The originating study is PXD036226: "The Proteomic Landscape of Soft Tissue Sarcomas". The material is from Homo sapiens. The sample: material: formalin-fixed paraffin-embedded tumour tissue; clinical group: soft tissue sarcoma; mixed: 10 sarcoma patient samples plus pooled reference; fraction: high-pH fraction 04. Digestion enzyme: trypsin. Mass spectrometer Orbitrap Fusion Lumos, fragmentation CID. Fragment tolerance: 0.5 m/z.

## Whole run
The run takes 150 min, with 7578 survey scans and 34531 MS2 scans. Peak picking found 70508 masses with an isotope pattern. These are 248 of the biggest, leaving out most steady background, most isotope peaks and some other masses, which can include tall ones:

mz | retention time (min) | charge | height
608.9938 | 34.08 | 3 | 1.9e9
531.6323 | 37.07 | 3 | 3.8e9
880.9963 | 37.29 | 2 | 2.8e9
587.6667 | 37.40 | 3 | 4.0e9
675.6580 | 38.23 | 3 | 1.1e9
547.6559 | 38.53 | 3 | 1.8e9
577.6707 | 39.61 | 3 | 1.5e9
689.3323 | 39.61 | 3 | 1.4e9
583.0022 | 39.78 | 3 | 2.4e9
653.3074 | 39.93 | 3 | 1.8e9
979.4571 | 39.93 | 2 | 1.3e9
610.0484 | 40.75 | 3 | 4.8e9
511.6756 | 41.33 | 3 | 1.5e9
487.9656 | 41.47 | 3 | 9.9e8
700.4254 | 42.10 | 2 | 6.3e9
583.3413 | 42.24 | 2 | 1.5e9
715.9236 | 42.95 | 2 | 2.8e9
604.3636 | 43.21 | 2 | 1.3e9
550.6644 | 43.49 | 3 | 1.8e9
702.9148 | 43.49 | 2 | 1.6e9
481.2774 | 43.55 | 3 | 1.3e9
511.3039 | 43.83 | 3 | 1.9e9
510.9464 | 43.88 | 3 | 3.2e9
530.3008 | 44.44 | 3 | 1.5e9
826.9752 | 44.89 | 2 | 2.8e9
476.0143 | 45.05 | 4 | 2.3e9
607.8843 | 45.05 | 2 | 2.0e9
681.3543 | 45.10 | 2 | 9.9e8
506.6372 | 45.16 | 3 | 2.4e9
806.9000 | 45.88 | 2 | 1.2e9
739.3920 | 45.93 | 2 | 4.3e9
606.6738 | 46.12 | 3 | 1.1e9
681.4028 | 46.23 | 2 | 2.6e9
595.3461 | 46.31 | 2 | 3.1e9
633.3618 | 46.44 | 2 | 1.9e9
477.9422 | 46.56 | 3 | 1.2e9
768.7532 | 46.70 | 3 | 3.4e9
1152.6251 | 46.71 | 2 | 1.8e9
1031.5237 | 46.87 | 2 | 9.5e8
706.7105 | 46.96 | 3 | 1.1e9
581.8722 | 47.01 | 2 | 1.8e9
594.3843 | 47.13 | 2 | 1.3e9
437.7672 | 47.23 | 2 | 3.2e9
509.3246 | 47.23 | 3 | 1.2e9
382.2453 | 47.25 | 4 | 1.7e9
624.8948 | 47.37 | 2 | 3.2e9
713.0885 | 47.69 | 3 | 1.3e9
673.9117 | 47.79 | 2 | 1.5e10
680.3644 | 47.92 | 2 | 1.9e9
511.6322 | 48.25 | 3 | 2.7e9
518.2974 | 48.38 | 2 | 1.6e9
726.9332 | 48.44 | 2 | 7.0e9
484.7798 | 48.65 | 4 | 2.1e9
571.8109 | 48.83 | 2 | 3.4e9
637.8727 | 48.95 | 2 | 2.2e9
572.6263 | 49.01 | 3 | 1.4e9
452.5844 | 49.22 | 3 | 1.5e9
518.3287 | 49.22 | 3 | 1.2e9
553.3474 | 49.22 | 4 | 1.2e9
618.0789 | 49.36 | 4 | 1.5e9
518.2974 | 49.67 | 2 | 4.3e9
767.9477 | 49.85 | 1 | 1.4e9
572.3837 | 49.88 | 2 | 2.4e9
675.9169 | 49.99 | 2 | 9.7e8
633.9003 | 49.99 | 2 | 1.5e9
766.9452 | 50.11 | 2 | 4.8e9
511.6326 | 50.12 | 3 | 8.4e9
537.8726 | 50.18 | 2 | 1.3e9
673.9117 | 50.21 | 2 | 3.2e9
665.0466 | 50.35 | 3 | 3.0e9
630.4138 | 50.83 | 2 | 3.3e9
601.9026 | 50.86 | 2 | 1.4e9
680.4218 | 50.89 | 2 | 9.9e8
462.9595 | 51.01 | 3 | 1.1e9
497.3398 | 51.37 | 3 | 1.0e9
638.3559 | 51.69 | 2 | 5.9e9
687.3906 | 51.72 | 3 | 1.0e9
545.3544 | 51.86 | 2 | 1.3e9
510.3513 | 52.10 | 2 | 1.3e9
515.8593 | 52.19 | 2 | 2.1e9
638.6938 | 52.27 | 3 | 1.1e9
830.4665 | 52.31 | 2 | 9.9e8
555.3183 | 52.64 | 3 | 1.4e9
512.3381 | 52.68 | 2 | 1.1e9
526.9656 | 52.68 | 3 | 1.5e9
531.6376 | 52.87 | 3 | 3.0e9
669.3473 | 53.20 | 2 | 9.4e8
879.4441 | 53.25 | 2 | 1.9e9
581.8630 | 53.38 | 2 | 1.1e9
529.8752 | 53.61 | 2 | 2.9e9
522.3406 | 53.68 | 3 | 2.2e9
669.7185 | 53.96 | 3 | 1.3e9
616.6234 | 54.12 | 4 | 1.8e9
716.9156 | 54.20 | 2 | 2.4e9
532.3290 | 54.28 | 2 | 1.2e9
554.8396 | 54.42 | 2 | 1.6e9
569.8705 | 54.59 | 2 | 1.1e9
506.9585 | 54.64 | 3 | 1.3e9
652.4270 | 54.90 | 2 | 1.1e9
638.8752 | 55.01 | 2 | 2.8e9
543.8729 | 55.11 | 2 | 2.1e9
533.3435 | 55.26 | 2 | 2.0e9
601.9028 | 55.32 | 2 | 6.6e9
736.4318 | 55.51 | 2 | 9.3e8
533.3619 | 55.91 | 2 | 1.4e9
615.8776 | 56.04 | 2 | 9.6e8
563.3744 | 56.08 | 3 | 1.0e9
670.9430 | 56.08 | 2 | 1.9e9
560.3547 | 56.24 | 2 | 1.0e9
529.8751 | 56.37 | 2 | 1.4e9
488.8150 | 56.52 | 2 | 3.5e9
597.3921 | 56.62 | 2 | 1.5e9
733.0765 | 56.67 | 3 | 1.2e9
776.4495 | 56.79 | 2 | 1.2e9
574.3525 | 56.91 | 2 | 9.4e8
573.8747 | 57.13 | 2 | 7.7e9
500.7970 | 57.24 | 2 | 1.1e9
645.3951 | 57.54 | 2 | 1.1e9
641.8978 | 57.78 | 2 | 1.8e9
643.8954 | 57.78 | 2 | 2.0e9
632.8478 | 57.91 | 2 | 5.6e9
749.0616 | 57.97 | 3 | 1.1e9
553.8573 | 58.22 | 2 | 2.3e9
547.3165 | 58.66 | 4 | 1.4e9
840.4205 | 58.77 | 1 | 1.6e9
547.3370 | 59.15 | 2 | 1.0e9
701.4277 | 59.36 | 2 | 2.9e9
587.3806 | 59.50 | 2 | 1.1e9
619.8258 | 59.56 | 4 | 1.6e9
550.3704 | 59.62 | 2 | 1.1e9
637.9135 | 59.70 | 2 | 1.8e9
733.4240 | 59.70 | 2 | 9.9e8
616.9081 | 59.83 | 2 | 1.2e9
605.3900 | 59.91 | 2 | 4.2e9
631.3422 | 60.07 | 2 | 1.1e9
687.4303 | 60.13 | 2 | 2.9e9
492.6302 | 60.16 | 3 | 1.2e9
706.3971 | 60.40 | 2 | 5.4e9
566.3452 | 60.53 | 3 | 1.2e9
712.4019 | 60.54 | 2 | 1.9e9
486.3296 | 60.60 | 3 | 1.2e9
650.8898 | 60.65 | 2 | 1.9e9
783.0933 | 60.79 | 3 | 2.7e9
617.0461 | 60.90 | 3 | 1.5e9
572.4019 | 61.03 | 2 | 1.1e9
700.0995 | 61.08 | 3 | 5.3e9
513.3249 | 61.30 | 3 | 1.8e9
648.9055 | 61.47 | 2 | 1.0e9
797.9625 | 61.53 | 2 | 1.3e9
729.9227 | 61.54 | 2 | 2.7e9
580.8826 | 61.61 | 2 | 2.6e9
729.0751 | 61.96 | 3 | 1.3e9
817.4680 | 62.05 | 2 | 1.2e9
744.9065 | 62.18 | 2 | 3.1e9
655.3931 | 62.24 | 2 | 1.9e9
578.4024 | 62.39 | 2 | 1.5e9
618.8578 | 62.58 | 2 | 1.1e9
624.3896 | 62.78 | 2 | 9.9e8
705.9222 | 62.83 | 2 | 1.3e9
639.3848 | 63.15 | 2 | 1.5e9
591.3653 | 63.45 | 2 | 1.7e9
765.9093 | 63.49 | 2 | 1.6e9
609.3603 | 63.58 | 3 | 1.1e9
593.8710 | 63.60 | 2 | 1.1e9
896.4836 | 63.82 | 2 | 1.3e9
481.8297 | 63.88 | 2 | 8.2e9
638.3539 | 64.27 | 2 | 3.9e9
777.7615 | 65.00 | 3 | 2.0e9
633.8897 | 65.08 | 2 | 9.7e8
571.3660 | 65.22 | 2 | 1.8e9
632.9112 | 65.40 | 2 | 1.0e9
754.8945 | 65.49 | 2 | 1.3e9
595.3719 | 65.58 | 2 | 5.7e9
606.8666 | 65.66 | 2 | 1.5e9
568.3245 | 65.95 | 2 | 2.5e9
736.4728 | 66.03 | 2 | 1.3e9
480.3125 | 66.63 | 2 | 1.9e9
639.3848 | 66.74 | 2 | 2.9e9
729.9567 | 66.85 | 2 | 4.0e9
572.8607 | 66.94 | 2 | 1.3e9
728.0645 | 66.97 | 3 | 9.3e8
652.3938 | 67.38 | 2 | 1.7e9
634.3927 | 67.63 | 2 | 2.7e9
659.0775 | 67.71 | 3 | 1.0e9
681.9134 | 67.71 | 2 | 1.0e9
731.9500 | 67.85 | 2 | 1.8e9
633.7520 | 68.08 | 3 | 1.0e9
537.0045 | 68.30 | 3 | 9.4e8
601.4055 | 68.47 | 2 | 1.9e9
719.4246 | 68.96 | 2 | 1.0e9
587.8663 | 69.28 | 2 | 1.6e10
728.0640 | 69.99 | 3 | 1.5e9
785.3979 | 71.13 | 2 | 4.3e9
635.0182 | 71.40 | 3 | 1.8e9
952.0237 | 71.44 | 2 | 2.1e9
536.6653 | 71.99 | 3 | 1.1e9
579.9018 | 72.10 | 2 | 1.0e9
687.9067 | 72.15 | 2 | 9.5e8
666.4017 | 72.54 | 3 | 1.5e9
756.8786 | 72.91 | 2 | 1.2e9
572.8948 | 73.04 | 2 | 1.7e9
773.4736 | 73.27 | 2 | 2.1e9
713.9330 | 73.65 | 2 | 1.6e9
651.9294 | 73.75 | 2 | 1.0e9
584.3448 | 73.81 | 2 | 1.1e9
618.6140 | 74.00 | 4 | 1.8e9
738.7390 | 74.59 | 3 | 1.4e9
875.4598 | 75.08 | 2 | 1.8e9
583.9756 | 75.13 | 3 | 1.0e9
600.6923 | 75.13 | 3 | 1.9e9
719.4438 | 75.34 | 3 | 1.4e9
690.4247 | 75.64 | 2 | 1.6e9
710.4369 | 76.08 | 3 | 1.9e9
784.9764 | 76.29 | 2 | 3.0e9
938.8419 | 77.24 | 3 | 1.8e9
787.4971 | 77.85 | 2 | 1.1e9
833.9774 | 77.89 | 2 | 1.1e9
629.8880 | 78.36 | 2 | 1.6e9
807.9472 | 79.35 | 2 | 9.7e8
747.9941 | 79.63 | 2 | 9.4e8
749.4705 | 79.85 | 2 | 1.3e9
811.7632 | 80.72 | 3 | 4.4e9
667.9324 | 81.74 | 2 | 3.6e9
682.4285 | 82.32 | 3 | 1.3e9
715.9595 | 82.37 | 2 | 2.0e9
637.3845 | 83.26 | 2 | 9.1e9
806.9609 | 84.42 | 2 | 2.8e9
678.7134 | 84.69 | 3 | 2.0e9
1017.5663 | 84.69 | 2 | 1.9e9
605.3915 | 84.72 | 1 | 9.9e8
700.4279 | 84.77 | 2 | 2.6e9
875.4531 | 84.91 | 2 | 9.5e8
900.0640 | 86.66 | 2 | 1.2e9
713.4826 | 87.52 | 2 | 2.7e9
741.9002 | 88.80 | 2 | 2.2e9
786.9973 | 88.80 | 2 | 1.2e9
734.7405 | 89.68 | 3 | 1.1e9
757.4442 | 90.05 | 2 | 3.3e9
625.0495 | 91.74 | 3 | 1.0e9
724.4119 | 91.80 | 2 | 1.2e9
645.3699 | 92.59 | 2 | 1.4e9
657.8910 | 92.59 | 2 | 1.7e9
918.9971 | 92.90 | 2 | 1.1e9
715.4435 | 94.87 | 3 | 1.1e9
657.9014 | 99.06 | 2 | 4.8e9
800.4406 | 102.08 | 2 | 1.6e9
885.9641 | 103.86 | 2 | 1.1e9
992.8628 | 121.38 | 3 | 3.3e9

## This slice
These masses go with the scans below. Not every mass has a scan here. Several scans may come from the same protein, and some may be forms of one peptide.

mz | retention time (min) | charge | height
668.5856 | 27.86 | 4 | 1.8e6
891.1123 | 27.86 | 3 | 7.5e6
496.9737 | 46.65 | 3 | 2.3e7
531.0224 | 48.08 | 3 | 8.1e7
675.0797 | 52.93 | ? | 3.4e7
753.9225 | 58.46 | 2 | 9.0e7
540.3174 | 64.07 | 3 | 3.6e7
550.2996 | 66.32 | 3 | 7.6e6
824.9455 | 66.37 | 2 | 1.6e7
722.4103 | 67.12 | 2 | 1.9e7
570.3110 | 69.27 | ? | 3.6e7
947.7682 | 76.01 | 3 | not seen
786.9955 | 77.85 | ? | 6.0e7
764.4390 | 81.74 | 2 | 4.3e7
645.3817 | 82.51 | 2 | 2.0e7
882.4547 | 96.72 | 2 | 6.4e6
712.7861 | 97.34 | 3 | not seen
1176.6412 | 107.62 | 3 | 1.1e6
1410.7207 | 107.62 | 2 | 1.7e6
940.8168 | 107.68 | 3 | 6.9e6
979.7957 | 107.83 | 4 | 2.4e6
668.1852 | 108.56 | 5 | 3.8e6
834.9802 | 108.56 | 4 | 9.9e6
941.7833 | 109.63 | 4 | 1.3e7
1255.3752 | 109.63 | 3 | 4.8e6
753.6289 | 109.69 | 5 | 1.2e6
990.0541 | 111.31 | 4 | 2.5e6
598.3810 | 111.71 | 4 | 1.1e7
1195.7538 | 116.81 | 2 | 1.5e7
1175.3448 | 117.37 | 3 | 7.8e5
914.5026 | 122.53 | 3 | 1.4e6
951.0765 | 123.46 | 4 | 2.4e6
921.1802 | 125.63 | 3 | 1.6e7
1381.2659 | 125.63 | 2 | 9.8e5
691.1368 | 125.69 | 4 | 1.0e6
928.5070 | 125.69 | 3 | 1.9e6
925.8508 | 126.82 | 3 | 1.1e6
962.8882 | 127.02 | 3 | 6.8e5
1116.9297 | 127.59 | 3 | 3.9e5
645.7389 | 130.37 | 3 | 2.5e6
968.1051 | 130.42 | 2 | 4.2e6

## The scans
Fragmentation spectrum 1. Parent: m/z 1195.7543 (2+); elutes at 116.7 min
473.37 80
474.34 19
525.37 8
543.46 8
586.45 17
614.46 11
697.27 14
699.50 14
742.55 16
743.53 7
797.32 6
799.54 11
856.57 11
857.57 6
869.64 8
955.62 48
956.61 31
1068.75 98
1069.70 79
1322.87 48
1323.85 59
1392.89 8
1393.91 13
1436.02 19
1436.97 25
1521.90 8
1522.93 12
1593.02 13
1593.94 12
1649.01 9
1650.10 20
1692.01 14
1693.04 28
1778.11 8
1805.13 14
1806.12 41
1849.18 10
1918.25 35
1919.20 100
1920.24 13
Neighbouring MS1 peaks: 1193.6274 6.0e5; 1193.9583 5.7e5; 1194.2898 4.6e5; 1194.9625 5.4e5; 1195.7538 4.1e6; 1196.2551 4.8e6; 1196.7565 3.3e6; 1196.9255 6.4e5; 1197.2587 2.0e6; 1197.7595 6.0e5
Fragment annotation: 473.37 = y2, 586.45 = y3, 699.50 = y4, 869.64 = y6, 1322.87 = y10, 1436.02 = y11, 1649.01 = y14, 543.46 = b3, 614.46 = b4, 742.55 = b5, 799.54 = b6, 856.57 = b7, 955.62 = b8, 1068.75 = b9, 1393.91 = b12, 1521.90 = b13, 1593.02 = b14, 1692.01 = b15, 1805.13 = b16, 1918.25 = b17, 525.37 = b3-H2O, 474.34 = y2 M+1, 743.53 = b5 M+1, 857.57 = b7 M+1, 956.61 = b8 M+1, 1069.70 = b9 M+1, 1593.94 = b14 M+1
Sequence: (tmt)-VTIAQGGVLPN(deam)IQAVLLPK(tmt), probability 60%; else (tmt)-VTIAQGGVLPNIQ(deam)AVLLPK(tmt), probability 35%
From: Histone H2AX (H2AX, P16104) (or a close relative)

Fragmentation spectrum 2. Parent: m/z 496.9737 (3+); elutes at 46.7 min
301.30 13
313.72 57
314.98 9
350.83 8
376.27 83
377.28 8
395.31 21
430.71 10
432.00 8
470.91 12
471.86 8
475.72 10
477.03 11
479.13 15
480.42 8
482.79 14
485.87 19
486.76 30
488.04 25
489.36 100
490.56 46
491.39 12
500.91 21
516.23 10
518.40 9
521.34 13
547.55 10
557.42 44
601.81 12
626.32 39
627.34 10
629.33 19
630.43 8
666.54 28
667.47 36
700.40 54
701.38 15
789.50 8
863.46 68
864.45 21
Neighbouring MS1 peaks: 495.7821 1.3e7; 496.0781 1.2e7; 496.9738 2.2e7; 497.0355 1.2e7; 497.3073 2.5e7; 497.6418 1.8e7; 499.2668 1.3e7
Fragment annotation: 376.27 = y1, 489.36 = y2, 626.32 = y3, 313.72 = y3++, 789.50 = y4, 395.31 = y4++, 430.71 = y5++, 301.30 = b1, 516.23 = b3, 629.33 = b4, 700.40 = b5, 350.83 = b5++, 863.46 = b6, 432.00 = b6++, 500.91 = b7++, 557.42 = b8++, 377.28 = y1 M+1, 627.34 = y3 M+1, 630.43 = b4 M+1, 701.38 = b5 M+1, 864.45 = b6 M+1
Sequence: (tmt)-AQSIAYHLK(tmt), probability 99%
From: SPARC-like protein 1 (SPARCL1, Q14515)

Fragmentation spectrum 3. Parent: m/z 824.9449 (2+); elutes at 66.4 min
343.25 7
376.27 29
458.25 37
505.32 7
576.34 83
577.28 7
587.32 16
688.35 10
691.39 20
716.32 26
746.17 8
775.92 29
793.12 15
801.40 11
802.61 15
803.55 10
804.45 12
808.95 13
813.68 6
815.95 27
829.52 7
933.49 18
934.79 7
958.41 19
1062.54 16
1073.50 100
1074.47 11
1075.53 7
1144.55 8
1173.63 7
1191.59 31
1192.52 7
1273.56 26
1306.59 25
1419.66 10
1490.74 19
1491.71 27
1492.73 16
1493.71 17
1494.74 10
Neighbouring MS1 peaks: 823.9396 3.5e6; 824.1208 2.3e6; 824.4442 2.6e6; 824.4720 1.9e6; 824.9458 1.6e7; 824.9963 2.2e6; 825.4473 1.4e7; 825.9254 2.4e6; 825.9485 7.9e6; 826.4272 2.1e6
Fragment annotation: 376.27 = y1, 505.32 = y2, 576.34 = y3, 691.39 = y4, 933.49 = y6, 1062.54 = y7, 1191.59 = y8, 1306.59 = y9, 343.25 = b1, 458.25 = b2, 587.32 = b3, 716.32 = b4, 829.52 = b5, 958.41 = b6, 1073.50 = b7, 1144.55 = b8, 1273.56 = b9, 1173.63 = y8-H2O, 688.35 = a4, 801.40 = a5, 815.95 = p-H2O++, 577.28 = y3 M+1, 1074.47 = b7 M+1, 1192.52 = y8 M+1
Sequence: (tmt)-LDEELEDAEK(tmt), probability 99%
From: 26S proteasome non-ATPase regulatory subunit 6 (PSMD6, Q15008)

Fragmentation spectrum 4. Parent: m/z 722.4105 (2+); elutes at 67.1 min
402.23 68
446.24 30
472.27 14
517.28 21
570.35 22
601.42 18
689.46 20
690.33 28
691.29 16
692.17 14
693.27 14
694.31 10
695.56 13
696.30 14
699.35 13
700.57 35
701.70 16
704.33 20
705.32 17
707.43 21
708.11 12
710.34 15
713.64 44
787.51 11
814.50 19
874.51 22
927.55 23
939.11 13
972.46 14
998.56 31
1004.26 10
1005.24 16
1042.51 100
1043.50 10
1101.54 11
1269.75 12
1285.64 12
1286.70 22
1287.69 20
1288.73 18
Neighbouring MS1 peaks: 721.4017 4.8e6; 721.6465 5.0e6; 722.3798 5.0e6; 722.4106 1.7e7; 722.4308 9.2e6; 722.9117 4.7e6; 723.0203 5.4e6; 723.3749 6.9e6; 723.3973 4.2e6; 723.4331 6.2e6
Fragment annotation: 402.23 = y3, 517.28 = y4, 972.46 = y8, 1101.54 = y9, 472.27 = b2, 601.42 = b3, 700.57 = b4, 814.50 = b5, 927.55 = b6, 1042.51 = b7, 1269.75 = b9, 713.64 = p-H2O++, 701.70 = b4 M+1, 1043.50 = b7 M+1
Sequence: (tmt)-LEEVNLN(deam)NIR, probability 99%
From: Tropomodulin-1 (TMOD1, P28289)

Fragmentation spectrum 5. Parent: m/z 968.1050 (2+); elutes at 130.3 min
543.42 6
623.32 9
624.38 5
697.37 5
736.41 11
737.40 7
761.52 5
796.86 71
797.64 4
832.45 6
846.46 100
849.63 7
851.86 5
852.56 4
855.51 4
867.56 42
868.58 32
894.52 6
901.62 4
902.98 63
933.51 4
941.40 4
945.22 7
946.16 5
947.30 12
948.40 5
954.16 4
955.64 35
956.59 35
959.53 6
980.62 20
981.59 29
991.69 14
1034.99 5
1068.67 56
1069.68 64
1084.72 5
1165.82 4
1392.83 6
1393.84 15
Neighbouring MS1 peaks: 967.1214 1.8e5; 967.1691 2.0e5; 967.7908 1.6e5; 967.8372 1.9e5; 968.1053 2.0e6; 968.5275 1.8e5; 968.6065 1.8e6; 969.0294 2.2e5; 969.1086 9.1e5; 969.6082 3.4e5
Fragment annotation: 867.56 = y8, 980.62 = y9, 955.64 = b8, 1068.67 = b9, 1165.82 = b10, 849.63 = y8-H2O
Sequence: (tmt)-VTIAQGGVLPNIQAVLL, probability 85%
From: Histone H2AX (H2AX, P16104) (or a close relative)

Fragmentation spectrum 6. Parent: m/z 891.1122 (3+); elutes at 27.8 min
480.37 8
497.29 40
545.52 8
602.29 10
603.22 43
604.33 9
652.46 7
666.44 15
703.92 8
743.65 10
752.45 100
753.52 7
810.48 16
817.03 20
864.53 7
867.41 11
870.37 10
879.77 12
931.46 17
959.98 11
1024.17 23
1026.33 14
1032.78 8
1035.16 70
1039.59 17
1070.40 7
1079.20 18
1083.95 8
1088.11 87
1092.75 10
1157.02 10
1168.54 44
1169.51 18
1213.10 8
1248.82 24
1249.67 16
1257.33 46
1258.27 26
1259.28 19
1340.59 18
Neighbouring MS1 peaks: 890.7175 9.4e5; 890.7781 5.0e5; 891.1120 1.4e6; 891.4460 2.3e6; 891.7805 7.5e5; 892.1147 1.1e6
Fragment annotation: 497.29 = y4, 810.48 = y7, 1039.59 = y9, 1168.54 = y10, 1340.59 = y12, 1035.16 = y16++, 1092.75 = y17++, 1157.02 = y18++, 603.22 = b3, 545.52 = b5++, 602.29 = b6++, 666.44 = b7++, 752.45 = b9++, 817.03 = b10++, 867.41 = b11++, 931.46 = b12++, 959.98 = b13++, 1024.17 = b14++, 1088.11 = b15++, 480.37 = y4-NH3, 1079.20 = b15-H2O++, 604.33 = b3 M+1, 1169.51 = y10 M+1
Sequence: (tmt)-EEDK(tmt)ENQGDETQGQQPPQR, probability 99%
From: Y-box-binding protein 1 (YBX1, P67809)

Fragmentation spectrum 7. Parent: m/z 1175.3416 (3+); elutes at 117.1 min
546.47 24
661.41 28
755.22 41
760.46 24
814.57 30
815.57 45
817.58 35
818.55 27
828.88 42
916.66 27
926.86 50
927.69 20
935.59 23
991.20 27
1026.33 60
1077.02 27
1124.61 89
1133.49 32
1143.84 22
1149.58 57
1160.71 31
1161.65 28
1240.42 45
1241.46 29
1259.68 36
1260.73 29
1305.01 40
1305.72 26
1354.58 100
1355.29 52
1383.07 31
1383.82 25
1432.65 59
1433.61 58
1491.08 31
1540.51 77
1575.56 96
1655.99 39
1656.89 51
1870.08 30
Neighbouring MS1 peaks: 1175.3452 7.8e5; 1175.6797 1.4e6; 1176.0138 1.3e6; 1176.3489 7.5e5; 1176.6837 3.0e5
Fragment annotation: 546.47 = y3, 661.41 = y4, 760.46 = y5, 817.58 = y6, 916.66 = y7, 1160.71 = y9, 1259.68 = y10, 1355.29 = y25++, 815.57 = b3, 755.22 = b10++, 1655.99 = b11, 926.86 = b13++, 1026.33 = b16++, 1077.02 = b17++, 1133.49 = b18++, 1240.42 = b20++, 1305.01 = b21++, 1354.58 = b22++, 1383.07 = b23++, 1432.65 = b24++, 1161.65 = y9 M+1, 1260.73 = y10 M+1
Sequence: (tmt)-K(tmt)LDSLTTSFGFPVGAATLVDEVGVDVAK(tmt), probability 99%
From: Trifunctional enzyme subunit alpha, mitochondrial (HADHA, P40939)

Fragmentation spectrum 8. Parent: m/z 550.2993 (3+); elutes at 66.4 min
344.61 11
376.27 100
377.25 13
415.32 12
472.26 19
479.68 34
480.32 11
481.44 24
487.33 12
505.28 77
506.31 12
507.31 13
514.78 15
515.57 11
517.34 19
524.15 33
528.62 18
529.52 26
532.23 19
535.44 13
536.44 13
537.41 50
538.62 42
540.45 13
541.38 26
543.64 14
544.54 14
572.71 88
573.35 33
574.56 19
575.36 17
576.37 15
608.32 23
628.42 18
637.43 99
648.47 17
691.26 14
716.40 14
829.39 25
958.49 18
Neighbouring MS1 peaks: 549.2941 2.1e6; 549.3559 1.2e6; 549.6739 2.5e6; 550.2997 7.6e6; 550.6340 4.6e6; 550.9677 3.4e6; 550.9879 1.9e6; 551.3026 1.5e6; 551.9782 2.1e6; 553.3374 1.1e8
The same neutral mass as scan 3, at another charge and at about the same time. The peaks in common include that scan's b4, b5, b6, y1, y2, y3 and y4.
Fragment annotation: 376.27 = y1, 505.28 = y2, 576.37 = y3, 691.26 = y4, 532.23 = y7++, 716.40 = b4, 829.39 = b5, 415.32 = b5++, 958.49 = b6, 479.68 = b6++, 537.41 = b7++, 572.71 = b8++, 637.43 = b9++, 487.33 = y2-H2O, 628.42 = b9-H2O++, 544.54 = p-H2O+++, 377.25 = y1 M+1, 506.31 = y2 M+1
Sequence: (tmt)-LDEELEDAEK(tmt), probability 99%
From: 26S proteasome non-ATPase regulatory subunit 6 (PSMD6, Q15008)

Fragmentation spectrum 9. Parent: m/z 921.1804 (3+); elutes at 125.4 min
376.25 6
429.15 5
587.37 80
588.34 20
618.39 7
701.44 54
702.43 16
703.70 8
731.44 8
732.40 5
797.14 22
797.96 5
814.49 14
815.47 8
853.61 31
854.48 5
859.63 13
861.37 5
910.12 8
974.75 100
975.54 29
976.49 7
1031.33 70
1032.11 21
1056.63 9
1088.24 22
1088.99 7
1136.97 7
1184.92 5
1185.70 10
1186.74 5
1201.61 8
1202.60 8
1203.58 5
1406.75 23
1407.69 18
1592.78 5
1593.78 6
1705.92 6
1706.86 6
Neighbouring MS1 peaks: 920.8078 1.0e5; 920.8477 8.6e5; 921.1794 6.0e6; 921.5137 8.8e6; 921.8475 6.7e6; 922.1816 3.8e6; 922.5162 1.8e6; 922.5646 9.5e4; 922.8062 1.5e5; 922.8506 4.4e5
Fragment annotation: 376.25 = y1, 587.37 = y3, 701.44 = y4, 814.49 = y5, 1056.63 = y7, 618.39 = b4, 731.44 = b5, 859.63 = b6, 1406.75 = b11, 703.70 = b11++, 1592.78 = b12, 797.14 = b12++, 1705.92 = b13, 853.61 = b13++, 974.75 = b15++, 1031.33 = b16++, 1088.24 = b17++, 588.34 = y3 M+1, 702.43 = y4 M+1, 732.40 = b5 M+1, 815.47 = y5 M+1, 1407.69 = b11 M+1, 1593.78 = b12 M+1, 1706.86 = b13 M+1
Sequence: (tmt)-GLAFIQDPDGYWIEILNPNK(tmt), probability 99%
From: Lactoylglutathione lyase (GLO1, Q04760)

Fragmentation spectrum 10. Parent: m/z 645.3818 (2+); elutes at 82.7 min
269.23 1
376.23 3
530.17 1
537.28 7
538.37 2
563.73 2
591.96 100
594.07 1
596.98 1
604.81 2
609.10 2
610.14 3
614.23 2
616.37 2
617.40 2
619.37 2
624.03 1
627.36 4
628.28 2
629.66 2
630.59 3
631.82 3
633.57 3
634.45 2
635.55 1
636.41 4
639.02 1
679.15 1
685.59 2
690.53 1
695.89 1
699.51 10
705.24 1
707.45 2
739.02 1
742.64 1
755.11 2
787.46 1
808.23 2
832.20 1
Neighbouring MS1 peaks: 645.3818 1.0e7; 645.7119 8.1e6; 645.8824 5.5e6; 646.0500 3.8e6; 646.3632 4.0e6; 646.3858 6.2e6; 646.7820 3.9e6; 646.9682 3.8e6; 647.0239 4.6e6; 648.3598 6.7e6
Fragment annotation: none made
Sequence: unidentified

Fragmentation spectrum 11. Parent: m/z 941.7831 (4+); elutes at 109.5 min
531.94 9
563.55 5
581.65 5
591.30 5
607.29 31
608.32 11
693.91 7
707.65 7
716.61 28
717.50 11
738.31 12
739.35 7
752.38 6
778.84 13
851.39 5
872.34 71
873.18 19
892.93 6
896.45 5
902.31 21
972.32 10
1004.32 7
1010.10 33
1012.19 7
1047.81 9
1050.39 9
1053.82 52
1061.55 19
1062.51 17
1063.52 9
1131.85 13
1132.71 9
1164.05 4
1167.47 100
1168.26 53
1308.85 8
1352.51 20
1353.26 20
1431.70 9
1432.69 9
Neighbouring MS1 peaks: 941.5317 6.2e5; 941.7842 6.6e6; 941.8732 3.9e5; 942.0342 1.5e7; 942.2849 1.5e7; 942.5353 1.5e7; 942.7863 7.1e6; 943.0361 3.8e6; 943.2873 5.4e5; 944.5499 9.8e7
Fragment annotation: 607.29 = y5, 738.31 = y6, 851.39 = y7, 1061.55 = y9, 1431.70 = y13, 716.61 = y13++, 563.55 = b9++, 872.34 = b12++, 1050.39 = b16++, 1131.85 = b17++, 1167.47 = b18++, 1308.85 = b21++, 1352.51 = b22++, 608.32 = y5 M+1, 739.35 = y6 M+1, 1432.69 = y13 M+1
Sequence: (tmt)-SAVLSEPVLFLK(tmt)PSTAYAPEGSPILMPAYTR, probability 90%
From: Oxaloacetate tautomerase FAHD1, mitochondrial (FAHD1, Q6P587)

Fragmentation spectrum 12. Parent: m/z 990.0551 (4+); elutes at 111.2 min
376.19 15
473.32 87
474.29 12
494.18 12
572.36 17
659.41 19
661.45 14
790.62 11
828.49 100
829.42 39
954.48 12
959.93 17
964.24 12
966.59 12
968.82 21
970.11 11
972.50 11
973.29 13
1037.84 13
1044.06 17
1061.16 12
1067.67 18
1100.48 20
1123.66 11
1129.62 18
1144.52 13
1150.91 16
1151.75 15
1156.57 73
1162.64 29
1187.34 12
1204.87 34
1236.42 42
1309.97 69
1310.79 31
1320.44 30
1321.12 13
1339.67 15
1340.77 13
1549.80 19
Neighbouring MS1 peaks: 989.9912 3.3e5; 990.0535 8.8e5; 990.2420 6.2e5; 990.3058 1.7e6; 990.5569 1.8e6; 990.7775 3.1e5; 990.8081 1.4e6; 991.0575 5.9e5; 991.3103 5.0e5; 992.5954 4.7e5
Fragment annotation: 376.19 = y1, 473.32 = y2, 572.36 = y3, 659.41 = y4, 1156.57 = y21++, 1204.87 = y22++, 1309.97 = y24++, 828.49 = b6, 1339.67 = b11, 1549.80 = b13, 973.29 = b17++, 954.48 = y17-H2O++, 474.29 = y2 M+1, 1340.77 = b11 M+1
Sequence: (tmt)-GGEELLPPESTPIPANLSQNLEAAAATQVAVSVPK(tmt), probability 90%
From: Eukaryotic translation initiation factor 4 gamma 1 (EIF4G1, Q04637)

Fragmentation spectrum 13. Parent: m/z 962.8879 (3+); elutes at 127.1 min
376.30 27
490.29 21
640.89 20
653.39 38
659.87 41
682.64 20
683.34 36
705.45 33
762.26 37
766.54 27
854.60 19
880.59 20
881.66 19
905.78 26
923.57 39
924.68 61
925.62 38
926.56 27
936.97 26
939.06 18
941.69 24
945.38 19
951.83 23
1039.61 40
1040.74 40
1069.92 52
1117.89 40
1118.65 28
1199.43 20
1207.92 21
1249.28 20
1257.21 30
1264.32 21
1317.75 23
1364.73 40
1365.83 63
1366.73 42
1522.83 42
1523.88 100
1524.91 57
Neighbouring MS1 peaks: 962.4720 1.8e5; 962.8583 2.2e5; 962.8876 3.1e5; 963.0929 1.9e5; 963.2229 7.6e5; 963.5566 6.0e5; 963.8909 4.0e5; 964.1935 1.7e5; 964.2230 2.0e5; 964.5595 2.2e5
Fragment annotation: 376.30 = y1, 490.29 = y2, 653.39 = y3, 766.54 = y4, 1364.73 = y9, 682.64 = b4, 705.45 = b10++, 1522.83 = b11, 762.26 = b11++, 1117.89 = b17++, 1199.43 = b18++, 1039.61 = y6 or b7
Sequence: (tmt)-ILLLQNDPC(cam)LLPEVC(cam)LLYNK(tmt), probability 90%
From: Zinc finger CCCH-type antiviral protein 1-like (ZC3HAV1L, Q96H79)

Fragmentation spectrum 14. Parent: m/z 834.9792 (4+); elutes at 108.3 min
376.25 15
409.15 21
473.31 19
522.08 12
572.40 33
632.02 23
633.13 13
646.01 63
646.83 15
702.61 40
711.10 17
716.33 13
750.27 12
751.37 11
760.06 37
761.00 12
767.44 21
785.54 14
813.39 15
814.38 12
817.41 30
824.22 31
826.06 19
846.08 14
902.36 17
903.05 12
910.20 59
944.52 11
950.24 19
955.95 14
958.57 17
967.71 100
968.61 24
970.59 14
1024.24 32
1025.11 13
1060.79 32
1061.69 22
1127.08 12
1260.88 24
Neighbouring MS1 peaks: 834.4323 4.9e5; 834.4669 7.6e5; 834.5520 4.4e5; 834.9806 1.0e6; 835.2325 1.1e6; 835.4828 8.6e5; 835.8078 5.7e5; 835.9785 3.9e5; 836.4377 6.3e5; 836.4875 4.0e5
Fragment annotation: 376.25 = y1, 473.31 = y2, 716.33 = y4, 944.52 = y6, 711.10 = y10++, 767.44 = y11++, 824.22 = y12++, 910.20 = y14++, 967.71 = y15++, 1024.24 = y16++, 1260.88 = y21++, 817.41 = b3, 409.15 = b3++, 572.40 = b7++, 646.01 = b8++, 702.61 = b9++, 760.06 = b10++, 846.08 = b12++, 902.36 = b13++, 950.24 = b14-H2O++
Sequence: (tmt)-K(tmt)TEPATGFIDGDLIESFLDISRPK(tmt), probability 98%
From: DNA damage-binding protein 1 (DDB1, Q16531)

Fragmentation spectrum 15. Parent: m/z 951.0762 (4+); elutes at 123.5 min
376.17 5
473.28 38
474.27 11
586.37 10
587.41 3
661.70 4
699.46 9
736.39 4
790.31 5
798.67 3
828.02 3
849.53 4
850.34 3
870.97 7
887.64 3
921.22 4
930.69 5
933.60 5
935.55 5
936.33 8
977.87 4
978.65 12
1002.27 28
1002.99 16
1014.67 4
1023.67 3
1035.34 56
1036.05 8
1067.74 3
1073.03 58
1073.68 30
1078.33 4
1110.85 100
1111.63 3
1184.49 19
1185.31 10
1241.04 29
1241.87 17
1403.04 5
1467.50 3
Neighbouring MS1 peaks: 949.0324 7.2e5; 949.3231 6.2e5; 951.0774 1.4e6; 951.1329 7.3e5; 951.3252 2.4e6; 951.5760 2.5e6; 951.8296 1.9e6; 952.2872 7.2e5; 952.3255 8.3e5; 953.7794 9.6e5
Fragment annotation: 376.17 = y1, 473.28 = y2, 586.37 = y3, 699.46 = y4, 798.67 = y5, 1110.85 = y8, 870.97 = b12++, 1184.49 = b19++, 1241.04 = b20++, 1403.04 = b23++, 474.27 = y2 M+1, 587.41 = y3 M+1
Sequence: (tmt)-NDEELNK(tmt)LLGGVTIAQGGVLPNIQAVLLPK(tmt), probability 90%
From: Histone H2AX (H2AX, P16104) (or a close relative)

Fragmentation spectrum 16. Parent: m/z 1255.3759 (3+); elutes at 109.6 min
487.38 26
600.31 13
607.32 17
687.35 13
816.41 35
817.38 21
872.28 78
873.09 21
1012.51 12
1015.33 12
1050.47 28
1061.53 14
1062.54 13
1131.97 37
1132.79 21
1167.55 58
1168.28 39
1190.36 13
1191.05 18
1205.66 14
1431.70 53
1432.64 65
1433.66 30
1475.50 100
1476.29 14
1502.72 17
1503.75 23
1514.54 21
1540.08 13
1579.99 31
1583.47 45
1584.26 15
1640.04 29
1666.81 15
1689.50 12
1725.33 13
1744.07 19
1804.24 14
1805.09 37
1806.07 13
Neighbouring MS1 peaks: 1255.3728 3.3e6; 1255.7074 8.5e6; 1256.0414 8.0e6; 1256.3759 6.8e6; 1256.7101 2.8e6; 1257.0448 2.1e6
Same neutral mass as scan 11, at another charge and at about the same time. Shared peaks include that scan's b12++, b16++, b17++, b18++, y5, y9 and y13.
Fragment annotation: 607.32 = y5, 1061.53 = y9, 1205.66 = y11, 1431.70 = y13, 1502.72 = y14, 1190.36 = y20++, 487.38 = b3, 600.31 = b4, 687.35 = b5, 816.41 = b6, 1012.51 = b8, 872.28 = b12++, 1050.47 = b16++, 1131.97 = b17++, 1167.55 = b18++, 817.38 = b6 M+1
Sequence: (tmt)-SAVLSEPVLFLK(tmt)PSTAYAPEGSPILMPAYTR, probability 90%
From: Oxaloacetate tautomerase FAHD1, mitochondrial (FAHD1, Q6P587)

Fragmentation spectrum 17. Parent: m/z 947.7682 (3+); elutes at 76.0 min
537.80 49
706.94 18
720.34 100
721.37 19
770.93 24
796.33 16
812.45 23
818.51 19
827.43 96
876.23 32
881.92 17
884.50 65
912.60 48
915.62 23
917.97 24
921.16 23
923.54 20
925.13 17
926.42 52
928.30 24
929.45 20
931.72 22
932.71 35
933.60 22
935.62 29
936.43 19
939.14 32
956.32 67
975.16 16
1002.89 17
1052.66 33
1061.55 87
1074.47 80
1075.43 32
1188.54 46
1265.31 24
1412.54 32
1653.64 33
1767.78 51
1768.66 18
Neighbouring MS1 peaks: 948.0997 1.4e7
Fragment annotation: 720.34 = y6, 876.23 = y8, 1074.47 = y10, 537.80 = y10++, 1188.54 = y11, 796.33 = b4, 956.32 = b5, 1412.54 = b9, 770.93 = b10++, 1653.64 = b11, 827.43 = b11++, 1767.78 = b12, 884.50 = b12++, 932.71 = b13++, 1061.55 = b16++, 818.51 = b11-H2O++, 1002.89 = b15-H2O++, 1052.66 = b16-H2O++, 928.30 = a5, 721.37 = y6 M+1, 1075.43 = y10 M+1, 1768.66 = b12 M+1
Sequence: (tmt)-YEC(cam)NC(cam)PPDFQLNPTGVGC(cam)VDNR, probability 90%
From: Fibrillin-2 (FBN2, P35556)

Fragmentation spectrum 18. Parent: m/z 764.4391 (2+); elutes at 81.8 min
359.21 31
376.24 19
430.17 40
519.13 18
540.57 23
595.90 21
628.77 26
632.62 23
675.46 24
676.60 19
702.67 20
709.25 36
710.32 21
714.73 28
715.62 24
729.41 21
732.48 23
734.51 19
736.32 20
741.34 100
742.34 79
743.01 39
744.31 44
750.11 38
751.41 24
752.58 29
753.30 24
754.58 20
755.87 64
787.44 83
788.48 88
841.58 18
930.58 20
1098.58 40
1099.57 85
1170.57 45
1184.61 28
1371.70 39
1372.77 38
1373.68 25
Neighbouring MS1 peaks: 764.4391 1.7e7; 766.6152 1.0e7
Fragment annotation: none made
Sequence: not identified

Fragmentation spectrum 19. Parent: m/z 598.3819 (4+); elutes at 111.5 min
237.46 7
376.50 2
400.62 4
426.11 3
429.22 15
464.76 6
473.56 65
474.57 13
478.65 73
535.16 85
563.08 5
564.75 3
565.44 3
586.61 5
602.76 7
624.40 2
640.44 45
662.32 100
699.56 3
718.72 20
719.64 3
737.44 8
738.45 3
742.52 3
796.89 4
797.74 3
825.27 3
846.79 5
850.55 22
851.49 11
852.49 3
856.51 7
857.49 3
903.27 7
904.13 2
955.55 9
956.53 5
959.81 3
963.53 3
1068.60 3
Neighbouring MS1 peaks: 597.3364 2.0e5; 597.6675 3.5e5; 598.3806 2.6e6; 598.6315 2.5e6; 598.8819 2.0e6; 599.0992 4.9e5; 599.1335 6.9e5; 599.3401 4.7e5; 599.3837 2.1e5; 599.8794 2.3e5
Fragment annotation: 376.50 = y1, 473.56 = y2, 237.46 = y2++, 699.56 = y4, 662.32 = y10++, 718.72 = y11++, 825.27 = y14++, 742.52 = b5, 856.51 = b7, 429.22 = b7++, 955.55 = b8, 478.65 = b8++, 1068.60 = b9, 535.16 = b9++, 846.79 = b15++, 903.27 = b16++, 959.81 = b17++, 474.57 = y2 M+1, 857.49 = b7 M+1, 956.53 = b8 M+1
Sequence: (tmt)-VTIAQGGVLPN(deam)IQAVLLPK(tmt), probability 45%; else (tmt)-VTIAQGGVLPNIQ(deam)AVLLPK(tmt), probability 40%
From: Histone H2AX (H2AX, P16104) (or a close relative)

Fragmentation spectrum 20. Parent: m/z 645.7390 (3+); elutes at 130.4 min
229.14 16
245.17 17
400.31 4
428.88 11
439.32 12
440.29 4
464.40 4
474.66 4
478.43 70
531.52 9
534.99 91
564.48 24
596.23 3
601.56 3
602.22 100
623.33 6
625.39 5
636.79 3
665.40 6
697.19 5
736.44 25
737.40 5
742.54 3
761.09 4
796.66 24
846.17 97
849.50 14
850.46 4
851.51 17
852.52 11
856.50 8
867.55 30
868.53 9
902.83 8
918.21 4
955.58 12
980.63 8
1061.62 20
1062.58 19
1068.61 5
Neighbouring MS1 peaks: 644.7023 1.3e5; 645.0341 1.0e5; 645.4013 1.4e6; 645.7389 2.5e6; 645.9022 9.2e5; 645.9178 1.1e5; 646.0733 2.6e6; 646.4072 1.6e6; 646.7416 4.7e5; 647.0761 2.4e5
Same neutral mass as scan 5, at another charge and at about the same time. Shared peaks include scan 5's b8, b9, y8 and y9.
Fragment annotation: 245.17 = y2, 867.55 = y8, 980.63 = y9, 742.54 = b5, 856.50 = b7, 428.88 = b7++, 955.58 = b8, 478.43 = b8++, 1068.61 = b9, 534.99 = b9++, 761.09 = b13++, 796.66 = b14++, 846.17 = b15++, 902.83 = b16++, 868.53 = y8 M+1
Sequence: (tmt)-VTIAQGGVLPNIQAVLL, probability 90%
From: Histone H2AX (H2AX, P16104) (or a close relative)

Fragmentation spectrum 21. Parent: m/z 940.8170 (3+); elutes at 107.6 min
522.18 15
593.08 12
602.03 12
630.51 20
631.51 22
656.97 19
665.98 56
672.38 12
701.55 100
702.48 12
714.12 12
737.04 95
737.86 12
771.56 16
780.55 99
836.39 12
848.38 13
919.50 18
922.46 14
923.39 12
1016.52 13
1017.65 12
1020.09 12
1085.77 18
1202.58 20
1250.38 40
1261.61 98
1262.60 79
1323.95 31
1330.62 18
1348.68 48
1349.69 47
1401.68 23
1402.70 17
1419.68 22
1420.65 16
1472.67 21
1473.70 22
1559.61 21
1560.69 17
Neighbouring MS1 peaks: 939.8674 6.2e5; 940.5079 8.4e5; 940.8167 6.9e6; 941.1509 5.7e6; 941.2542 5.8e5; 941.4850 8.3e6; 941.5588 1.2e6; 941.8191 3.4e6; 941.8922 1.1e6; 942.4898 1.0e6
Fragment annotation: 522.18 = y4, 922.46 = y8, 1261.61 = y11, 631.51 = y11++, 1348.68 = y12, 1419.68 = y13, 672.38 = b4, 1016.52 = b8, 1202.58 = b10, 1330.62 = b12, 665.98 = b12++, 1401.68 = b13, 701.55 = b13++, 1472.67 = b14, 737.04 = b14++, 1559.61 = b15, 780.55 = b15++, 1085.77 = b21++, 1250.38 = b24++, 1323.95 = b25++, 1473.70 = y14-NH3, 771.56 = b15-H2O++, 1020.09 = b20-H2O++, 1262.60 = y11 M+1, 1349.69 = y12 M+1, 1402.70 = b13 M+1, 1420.65 = y13 M+1, 1560.69 = b15 M+1
Sequence: (tmt)-LSLESEGAGEGAAASPELSALEEAFR, probability 90%
From: Tubulin polymerization-promoting protein (TPPP, O94811)

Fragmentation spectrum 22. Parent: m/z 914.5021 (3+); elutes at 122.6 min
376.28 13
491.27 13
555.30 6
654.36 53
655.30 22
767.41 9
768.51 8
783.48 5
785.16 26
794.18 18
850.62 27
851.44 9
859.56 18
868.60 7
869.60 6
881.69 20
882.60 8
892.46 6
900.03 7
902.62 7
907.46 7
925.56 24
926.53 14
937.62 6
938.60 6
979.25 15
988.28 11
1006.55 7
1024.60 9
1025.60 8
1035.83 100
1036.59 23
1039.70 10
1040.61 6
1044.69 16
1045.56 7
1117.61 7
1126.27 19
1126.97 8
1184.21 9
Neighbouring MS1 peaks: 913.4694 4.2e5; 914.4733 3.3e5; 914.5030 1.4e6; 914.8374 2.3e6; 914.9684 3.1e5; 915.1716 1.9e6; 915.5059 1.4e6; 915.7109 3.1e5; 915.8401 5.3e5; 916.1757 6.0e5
Fragment annotation: 376.28 = y1, 491.27 = y2, 654.36 = y3, 767.41 = y4, 868.60 = y5, 925.56 = y6, 1024.60 = y7, 902.62 = y14++, 881.69 = b6, 1039.70 = b8, 794.18 = b13++, 859.56 = b14++, 937.62 = b16++, 988.28 = b17++, 1044.69 = b18++, 1126.27 = b19++, 907.46 = y6-H2O, 1006.55 = y7-H2O, 785.16 = b13-H2O++, 900.03 = b15-H2O++, 1035.83 = b18-H2O++, 979.25 = b17-H2O++ or y16-NH3++, 655.30 = y3 M+1, 882.60 = b6 M+1, 926.53 = y6 M+1, 1040.61 = b8 M+1
Sequence: (tmt)-LLAQLLGTSEEDSMVGTLYDK(tmt), probability 99%
From: MYG1 exonuclease (MYG1, Q9HB07)

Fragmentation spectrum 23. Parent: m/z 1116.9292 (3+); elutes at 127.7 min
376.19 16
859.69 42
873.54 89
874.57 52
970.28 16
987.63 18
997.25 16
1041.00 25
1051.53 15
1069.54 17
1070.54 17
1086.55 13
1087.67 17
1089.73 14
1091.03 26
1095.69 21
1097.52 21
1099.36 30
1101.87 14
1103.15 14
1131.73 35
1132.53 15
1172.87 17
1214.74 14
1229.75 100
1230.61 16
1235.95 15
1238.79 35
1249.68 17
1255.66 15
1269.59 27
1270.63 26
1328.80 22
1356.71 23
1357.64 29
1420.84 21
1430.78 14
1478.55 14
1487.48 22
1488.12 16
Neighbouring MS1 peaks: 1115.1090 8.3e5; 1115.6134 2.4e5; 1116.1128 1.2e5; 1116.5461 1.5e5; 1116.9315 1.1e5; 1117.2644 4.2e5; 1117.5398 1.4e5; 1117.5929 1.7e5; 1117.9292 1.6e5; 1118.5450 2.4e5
Fragment annotation: 376.19 = y1, 873.54 = y6, 1087.67 = y8, 1420.84 = y11, 997.25 = y16++, 1041.00 = y17++, 1091.03 = y18++, 1097.52 = b7, 1269.59 = b9, 1356.71 = b10, 1131.73 = b18++, 1238.79 = b20++, 1430.78 = b24++, 1487.48 = b25++, 1229.75 = b20-H2O++, 1069.54 = a7, 874.57 = y6 M+1, 1270.63 = b9 M+1
Sequence: (tmt)-FVVEDYDATSPNDFVGQ(deam)FTLPLSSLK(tmt), probability 40%; else (tmt)-FVVEDYDATSPN(deam)DFVGQFTLPLSSLK(tmt), probability 20%
From: 1-phosphatidylinositol 4,5-bisphosphate phosphodiesterase delta-3 (PLCD3, Q8N3E9), if the peptide is right

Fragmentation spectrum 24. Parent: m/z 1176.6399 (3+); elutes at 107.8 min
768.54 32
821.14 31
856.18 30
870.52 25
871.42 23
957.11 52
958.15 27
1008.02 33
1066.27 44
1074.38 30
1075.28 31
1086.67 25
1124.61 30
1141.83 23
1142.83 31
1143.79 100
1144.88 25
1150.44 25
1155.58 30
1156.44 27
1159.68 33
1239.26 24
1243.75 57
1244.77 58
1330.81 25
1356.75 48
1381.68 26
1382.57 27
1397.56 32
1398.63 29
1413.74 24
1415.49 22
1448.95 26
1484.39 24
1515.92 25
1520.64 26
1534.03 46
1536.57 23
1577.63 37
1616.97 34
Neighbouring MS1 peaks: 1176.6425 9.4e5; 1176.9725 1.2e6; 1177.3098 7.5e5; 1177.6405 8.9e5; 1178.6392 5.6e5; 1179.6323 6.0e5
Fragment annotation: 1243.75 = y10, 1356.75 = y11, 1075.28 = y19++, 1155.58 = y20++, 870.52 = b6, 856.18 = b13++, 957.11 = b15++, 1086.67 = b18++, 1142.83 = b19++, 1239.26 = b21-H2O++
Sequence: (tmt)-EVEAVIPDHC(cam)IFASN(deam)TSALPISEIAAVSK(tmt), probability 40%
From: Trifunctional enzyme subunit alpha, mitochondrial (HADHA, P40939), if the peptide is right

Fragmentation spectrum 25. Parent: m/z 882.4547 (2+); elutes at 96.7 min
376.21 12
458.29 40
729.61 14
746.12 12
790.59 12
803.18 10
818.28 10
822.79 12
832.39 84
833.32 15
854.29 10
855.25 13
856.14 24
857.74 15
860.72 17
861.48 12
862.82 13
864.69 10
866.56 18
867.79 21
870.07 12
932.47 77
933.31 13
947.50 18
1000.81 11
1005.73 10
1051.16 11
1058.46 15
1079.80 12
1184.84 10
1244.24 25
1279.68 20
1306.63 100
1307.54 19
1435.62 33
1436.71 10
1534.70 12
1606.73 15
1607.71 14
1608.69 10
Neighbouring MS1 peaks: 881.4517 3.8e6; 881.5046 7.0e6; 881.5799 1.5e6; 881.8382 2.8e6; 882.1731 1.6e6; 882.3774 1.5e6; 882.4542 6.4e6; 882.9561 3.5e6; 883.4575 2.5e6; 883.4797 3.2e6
Fragment annotation: 832.39 = y6, 947.50 = y7, 1306.63 = y10, 1435.62 = y11, 458.29 = b2, 932.47 = b6, 1279.68 = b9, 833.32 = y6 M+1, 933.31 = b6 M+1, 1307.54 = y10 M+1, 1436.71 = y11 M+1
Sequence: (tmt)-VEPYVDFAEFYR, probability 99%
From: TGF-beta-activated kinase 1 and MAP3K7-binding protein 1 (TAB1, Q15750)

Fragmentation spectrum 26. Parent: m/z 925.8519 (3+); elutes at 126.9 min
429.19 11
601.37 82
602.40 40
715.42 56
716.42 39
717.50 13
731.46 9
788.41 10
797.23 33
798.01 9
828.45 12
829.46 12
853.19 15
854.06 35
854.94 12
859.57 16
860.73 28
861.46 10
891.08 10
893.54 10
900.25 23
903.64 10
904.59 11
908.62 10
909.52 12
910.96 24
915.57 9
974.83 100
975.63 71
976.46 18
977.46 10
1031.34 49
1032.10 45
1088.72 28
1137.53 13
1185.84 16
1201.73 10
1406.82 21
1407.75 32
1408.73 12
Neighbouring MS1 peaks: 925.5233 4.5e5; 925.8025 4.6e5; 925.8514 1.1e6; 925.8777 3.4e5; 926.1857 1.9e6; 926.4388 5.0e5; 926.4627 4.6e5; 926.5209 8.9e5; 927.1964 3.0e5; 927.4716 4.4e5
Fragment annotation: none made
Sequence: no confident match

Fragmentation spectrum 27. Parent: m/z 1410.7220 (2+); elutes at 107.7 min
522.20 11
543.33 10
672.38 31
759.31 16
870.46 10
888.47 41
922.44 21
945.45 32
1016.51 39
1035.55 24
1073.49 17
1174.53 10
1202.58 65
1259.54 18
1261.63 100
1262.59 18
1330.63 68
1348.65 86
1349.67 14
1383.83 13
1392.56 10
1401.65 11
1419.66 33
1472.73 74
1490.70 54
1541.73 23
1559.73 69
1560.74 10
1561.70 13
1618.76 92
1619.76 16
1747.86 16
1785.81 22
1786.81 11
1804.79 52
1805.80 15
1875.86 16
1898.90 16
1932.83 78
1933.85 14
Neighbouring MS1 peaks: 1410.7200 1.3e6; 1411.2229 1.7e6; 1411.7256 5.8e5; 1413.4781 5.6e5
The same neutral mass as scan 21, at another charge and at about the same time. Shared peaks include scan 21's b12, b14, b15, y4, y8, y11, y12 and y13.
Fragment annotation: 522.20 = y4, 922.44 = y8, 1035.55 = y9, 1261.63 = y11, 1348.65 = y12, 1419.66 = y13, 1490.70 = y14, 1561.70 = y15, 1618.76 = y16, 1747.86 = y17, 1804.79 = y18, 1875.86 = y19, 1932.83 = y20, 543.33 = b3, 672.38 = b4, 759.31 = b5, 888.47 = b6, 945.45 = b7, 1016.51 = b8, 1073.49 = b9, 1202.58 = b10, 1259.54 = b11, 1330.63 = b12, 1472.73 = b14, 1559.73 = b15, 1785.81 = b17, 1898.90 = b18, 870.46 = b6-H2O, 1541.73 = b15-H2O, 1174.53 = a10, 1262.59 = y11 M+1, 1349.67 = y12 M+1, 1560.74 = b15 M+1, 1619.76 = y16 M+1, 1805.80 = y18 M+1, 1933.85 = y20 M+1
Sequence: (tmt)-LSLESEGAGEGAAASPELSALEEAFR, probability 99%
From: Tubulin polymerization-promoting protein (TPPP, O94811)

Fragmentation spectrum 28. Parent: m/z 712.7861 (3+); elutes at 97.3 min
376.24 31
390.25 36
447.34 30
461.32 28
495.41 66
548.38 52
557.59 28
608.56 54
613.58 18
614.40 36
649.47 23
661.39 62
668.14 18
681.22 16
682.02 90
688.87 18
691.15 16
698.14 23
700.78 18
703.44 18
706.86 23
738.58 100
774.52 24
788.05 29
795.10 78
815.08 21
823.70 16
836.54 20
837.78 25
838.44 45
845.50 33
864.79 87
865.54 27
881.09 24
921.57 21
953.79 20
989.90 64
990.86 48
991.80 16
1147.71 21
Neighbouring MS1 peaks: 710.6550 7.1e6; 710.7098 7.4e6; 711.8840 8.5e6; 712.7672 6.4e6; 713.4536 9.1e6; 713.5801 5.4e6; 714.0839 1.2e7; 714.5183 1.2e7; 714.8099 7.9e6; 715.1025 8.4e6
Fragment annotation: none made
Sequence: unidentified

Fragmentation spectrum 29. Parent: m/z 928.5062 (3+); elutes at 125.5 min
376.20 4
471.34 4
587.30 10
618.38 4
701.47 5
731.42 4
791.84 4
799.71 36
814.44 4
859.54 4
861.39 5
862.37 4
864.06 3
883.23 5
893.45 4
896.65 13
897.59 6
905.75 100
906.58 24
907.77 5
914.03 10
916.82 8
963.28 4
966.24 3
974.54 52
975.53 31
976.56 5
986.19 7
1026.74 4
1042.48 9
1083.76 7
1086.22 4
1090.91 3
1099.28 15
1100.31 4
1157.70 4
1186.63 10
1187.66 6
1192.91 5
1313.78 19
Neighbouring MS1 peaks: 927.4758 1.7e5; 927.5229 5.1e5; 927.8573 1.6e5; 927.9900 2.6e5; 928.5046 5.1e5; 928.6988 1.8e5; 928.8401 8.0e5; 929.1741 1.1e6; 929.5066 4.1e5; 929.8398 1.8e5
Against scan 9, this peptide measures about 21.98 Da heavier. Shared peaks include that scan's b4, b5, b6, y1, y3, y4 and y5. Moved by the same mass, divided by the ion's charge: scan 9's b16++ to 1042.48, b17++ to 1099.28.
Fragment annotation: 376.20 = y1, 587.30 = y3, 701.47 = y4, 814.44 = y5, 799.71 = y11++, 905.75 = y13++, 1083.76 = y16++, 471.34 = b3, 618.38 = b4, 731.42 = b5, 859.54 = b6, 974.54 = b7, 1186.63 = b9, 1042.48 = b16++, 1099.28 = b17++, 896.65 = y13-H2O++, 975.53 = b7 M+1, 1187.66 = b9 M+1
Sequence: (tmt)-GLAFIQDPDGYWIEILNPNK(tmt) + a sodium ion in place of a proton (+21.982 Da) (site open), probability 90%
From: Lactoylglutathione lyase (GLO1, Q04760)

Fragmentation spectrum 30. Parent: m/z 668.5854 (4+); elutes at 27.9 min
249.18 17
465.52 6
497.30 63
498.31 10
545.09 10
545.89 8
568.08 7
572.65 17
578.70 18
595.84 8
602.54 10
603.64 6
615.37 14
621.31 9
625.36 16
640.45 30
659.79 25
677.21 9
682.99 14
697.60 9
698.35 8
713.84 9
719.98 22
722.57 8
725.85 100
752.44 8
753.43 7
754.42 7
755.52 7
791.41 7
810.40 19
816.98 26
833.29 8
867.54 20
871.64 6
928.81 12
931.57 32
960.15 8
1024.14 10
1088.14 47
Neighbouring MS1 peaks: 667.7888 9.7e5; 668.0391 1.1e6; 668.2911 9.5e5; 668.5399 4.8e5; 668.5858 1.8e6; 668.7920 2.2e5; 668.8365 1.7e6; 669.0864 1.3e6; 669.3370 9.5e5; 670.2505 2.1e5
The same neutral mass as scan 6, at another charge and at about the same time. Recurring here: that scan's b10++, b11++, b12++, b13++, b14++, b15++, y4 and y7.
Fragment annotation: 497.30 = y4, 249.18 = y4++, 625.36 = y5, 810.40 = y7, 602.54 = b6++, 752.44 = b9++, 816.98 = b10++, 867.54 = b11++, 931.57 = b12++, 960.15 = b13++, 1024.14 = b14++, 1088.14 = b15++, 725.85 = y13-H2O++ or b15+++, 498.31 = y4 M+1
Sequence: (tmt)-EEDK(tmt)ENQGDETQGQQPPQR, probability 99%
From: Y-box-binding protein 1 (YBX1, P67809)

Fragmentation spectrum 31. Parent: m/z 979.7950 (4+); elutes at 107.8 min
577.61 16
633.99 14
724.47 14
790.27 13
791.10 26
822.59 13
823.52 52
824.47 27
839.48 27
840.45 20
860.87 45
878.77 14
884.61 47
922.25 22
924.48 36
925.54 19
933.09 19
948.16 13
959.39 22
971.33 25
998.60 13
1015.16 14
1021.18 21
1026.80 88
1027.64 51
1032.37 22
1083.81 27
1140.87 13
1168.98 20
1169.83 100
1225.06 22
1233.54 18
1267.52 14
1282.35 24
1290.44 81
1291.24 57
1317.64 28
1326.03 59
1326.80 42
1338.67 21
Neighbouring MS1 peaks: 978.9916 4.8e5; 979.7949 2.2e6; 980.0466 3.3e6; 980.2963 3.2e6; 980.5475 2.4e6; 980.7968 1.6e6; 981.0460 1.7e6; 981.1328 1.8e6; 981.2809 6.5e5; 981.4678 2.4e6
Fragment annotation: 839.48 = y7, 1026.80 = y16++, 1083.81 = y17++, 1140.87 = y18++, 1168.98 = y19++, 1233.54 = y20++, 1290.44 = y21++, 860.87 = y21+++, 1326.03 = y22++, 823.52 = b5, 924.48 = b6, 933.09 = b16++, 724.47 = b4 or y6-H2O, 822.59 = y20+++ or y7-NH3, 824.47 = b5 M+1, 925.54 = b6 M+1
Sequence: (tmt)-YLFAVTGN(deam)GLANQGNNPEVQVDTSK(tmt)PDILILR, probability 65%
From: Glypican-4 (GPC4, O75487), if the peptide is right

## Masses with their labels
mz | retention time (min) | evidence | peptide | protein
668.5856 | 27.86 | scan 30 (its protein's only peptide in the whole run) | (tmt)-EEDK(tmt)ENQGDETQGQQPPQR | YBX1 (rests on one peptide)
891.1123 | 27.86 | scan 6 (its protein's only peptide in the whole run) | (tmt)-EEDK(tmt)ENQGDETQGQQPPQR | YBX1 (rests on one peptide)
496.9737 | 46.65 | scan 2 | (tmt)-AQSIAYHLK(tmt) | SPARCL1
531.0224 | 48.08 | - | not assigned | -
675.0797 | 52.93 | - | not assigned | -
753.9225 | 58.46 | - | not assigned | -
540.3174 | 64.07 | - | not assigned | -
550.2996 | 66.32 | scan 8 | (tmt)-LDEELEDAEK(tmt) | PSMD6
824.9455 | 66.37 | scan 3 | (tmt)-LDEELEDAEK(tmt) | PSMD6
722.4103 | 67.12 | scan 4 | (tmt)-LEEVNLN(deam)NIR | TMOD1
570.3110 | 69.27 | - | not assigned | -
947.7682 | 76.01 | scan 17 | (tmt)-YEC(cam)NC(cam)PPDFQLNPTGVGC(cam)VDNR | FBN2
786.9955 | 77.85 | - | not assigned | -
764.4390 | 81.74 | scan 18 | not assigned | -
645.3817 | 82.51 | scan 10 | not assigned | -
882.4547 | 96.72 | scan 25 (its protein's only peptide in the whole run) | (tmt)-VEPYVDFAEFYR | TAB1 (rests on one peptide)
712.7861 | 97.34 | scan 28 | not assigned | -
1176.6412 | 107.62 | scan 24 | (tmt)-EVEAVIPDHC(cam)IFASN(deam)TSALPISEIAAVSK(tmt) (only a guess) | HADHA, if the peptide is right
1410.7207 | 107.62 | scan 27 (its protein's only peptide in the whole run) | (tmt)-LSLESEGAGEGAAASPELSALEEAFR | TPPP (rests on one peptide)
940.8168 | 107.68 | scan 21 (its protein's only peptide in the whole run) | (tmt)-LSLESEGAGEGAAASPELSALEEAFR | TPPP (rests on one peptide)
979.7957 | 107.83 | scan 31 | (tmt)-YLFAVTGN(deam)GLANQGNNPEVQVDTSK(tmt)PDILILR (uncertain) | GPC4, if the peptide is right
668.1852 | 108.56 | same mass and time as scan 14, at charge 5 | (tmt)-K(tmt)TEPATGFIDGDLIESFLDISRPK(tmt) | DDB1
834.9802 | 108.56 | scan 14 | (tmt)-K(tmt)TEPATGFIDGDLIESFLDISRPK(tmt) | DDB1
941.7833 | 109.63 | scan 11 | (tmt)-SAVLSEPVLFLK(tmt)PSTAYAPEGSPILMPAYTR | FAHD1
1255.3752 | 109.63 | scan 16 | (tmt)-SAVLSEPVLFLK(tmt)PSTAYAPEGSPILMPAYTR | FAHD1
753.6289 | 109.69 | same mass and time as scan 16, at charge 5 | (tmt)-SAVLSEPVLFLK(tmt)PSTAYAPEGSPILMPAYTR | FAHD1
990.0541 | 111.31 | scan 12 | (tmt)-GGEELLPPESTPIPANLSQNLEAAAATQVAVSVPK(tmt) | EIF4G1
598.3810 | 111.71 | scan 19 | (tmt)-VTIAQGGVLPN(deam)IQAVLLPK(tmt) (site uncertain) | H2AX (or a close relative)
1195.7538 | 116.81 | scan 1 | (tmt)-VTIAQGGVLPN(deam)IQAVLLPK(tmt) (site uncertain) | H2AX (or a close relative)
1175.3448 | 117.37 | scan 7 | (tmt)-K(tmt)LDSLTTSFGFPVGAATLVDEVGVDVAK(tmt) | HADHA
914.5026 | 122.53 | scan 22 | (tmt)-LLAQLLGTSEEDSMVGTLYDK(tmt) | MYG1
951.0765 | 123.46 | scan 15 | (tmt)-NDEELNK(tmt)LLGGVTIAQGGVLPNIQAVLLPK(tmt) | H2AX (or a close relative)
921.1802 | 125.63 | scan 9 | (tmt)-GLAFIQDPDGYWIEILNPNK(tmt) | GLO1
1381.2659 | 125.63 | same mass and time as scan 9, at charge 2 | (tmt)-GLAFIQDPDGYWIEILNPNK(tmt) | GLO1
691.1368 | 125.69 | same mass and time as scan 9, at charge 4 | (tmt)-GLAFIQDPDGYWIEILNPNK(tmt) | GLO1
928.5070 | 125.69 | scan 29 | (tmt)-GLAFIQDPDGYWIEILNPNK(tmt) with a sodium ion in place of a proton (+21.982 Da) (unlocalised) | GLO1
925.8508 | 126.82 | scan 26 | not assigned | -
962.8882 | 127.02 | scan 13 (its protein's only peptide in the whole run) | (tmt)-ILLLQNDPC(cam)LLPEVC(cam)LLYNK(tmt) | ZC3HAV1L (rests on one peptide)
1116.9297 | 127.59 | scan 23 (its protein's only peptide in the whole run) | (tmt)-FVVEDYDATSPNDFVGQ(deam)FTLPLSSLK(tmt) (only a guess) | PLCD3, if the peptide is right (rests on one peptide)
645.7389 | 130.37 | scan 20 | (tmt)-VTIAQGGVLPNIQAVLL | H2AX (or a close relative)
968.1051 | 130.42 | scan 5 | (tmt)-VTIAQGGVLPNIQAVLL | H2AX (or a close relative)

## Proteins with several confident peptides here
- Scans 1, 5, 15, 19 and 20: 3 peptides of Histone H2AX (H2AX, P16104). These scans cover residues 90-119 of its 143 residues. Each could also come from a close relative.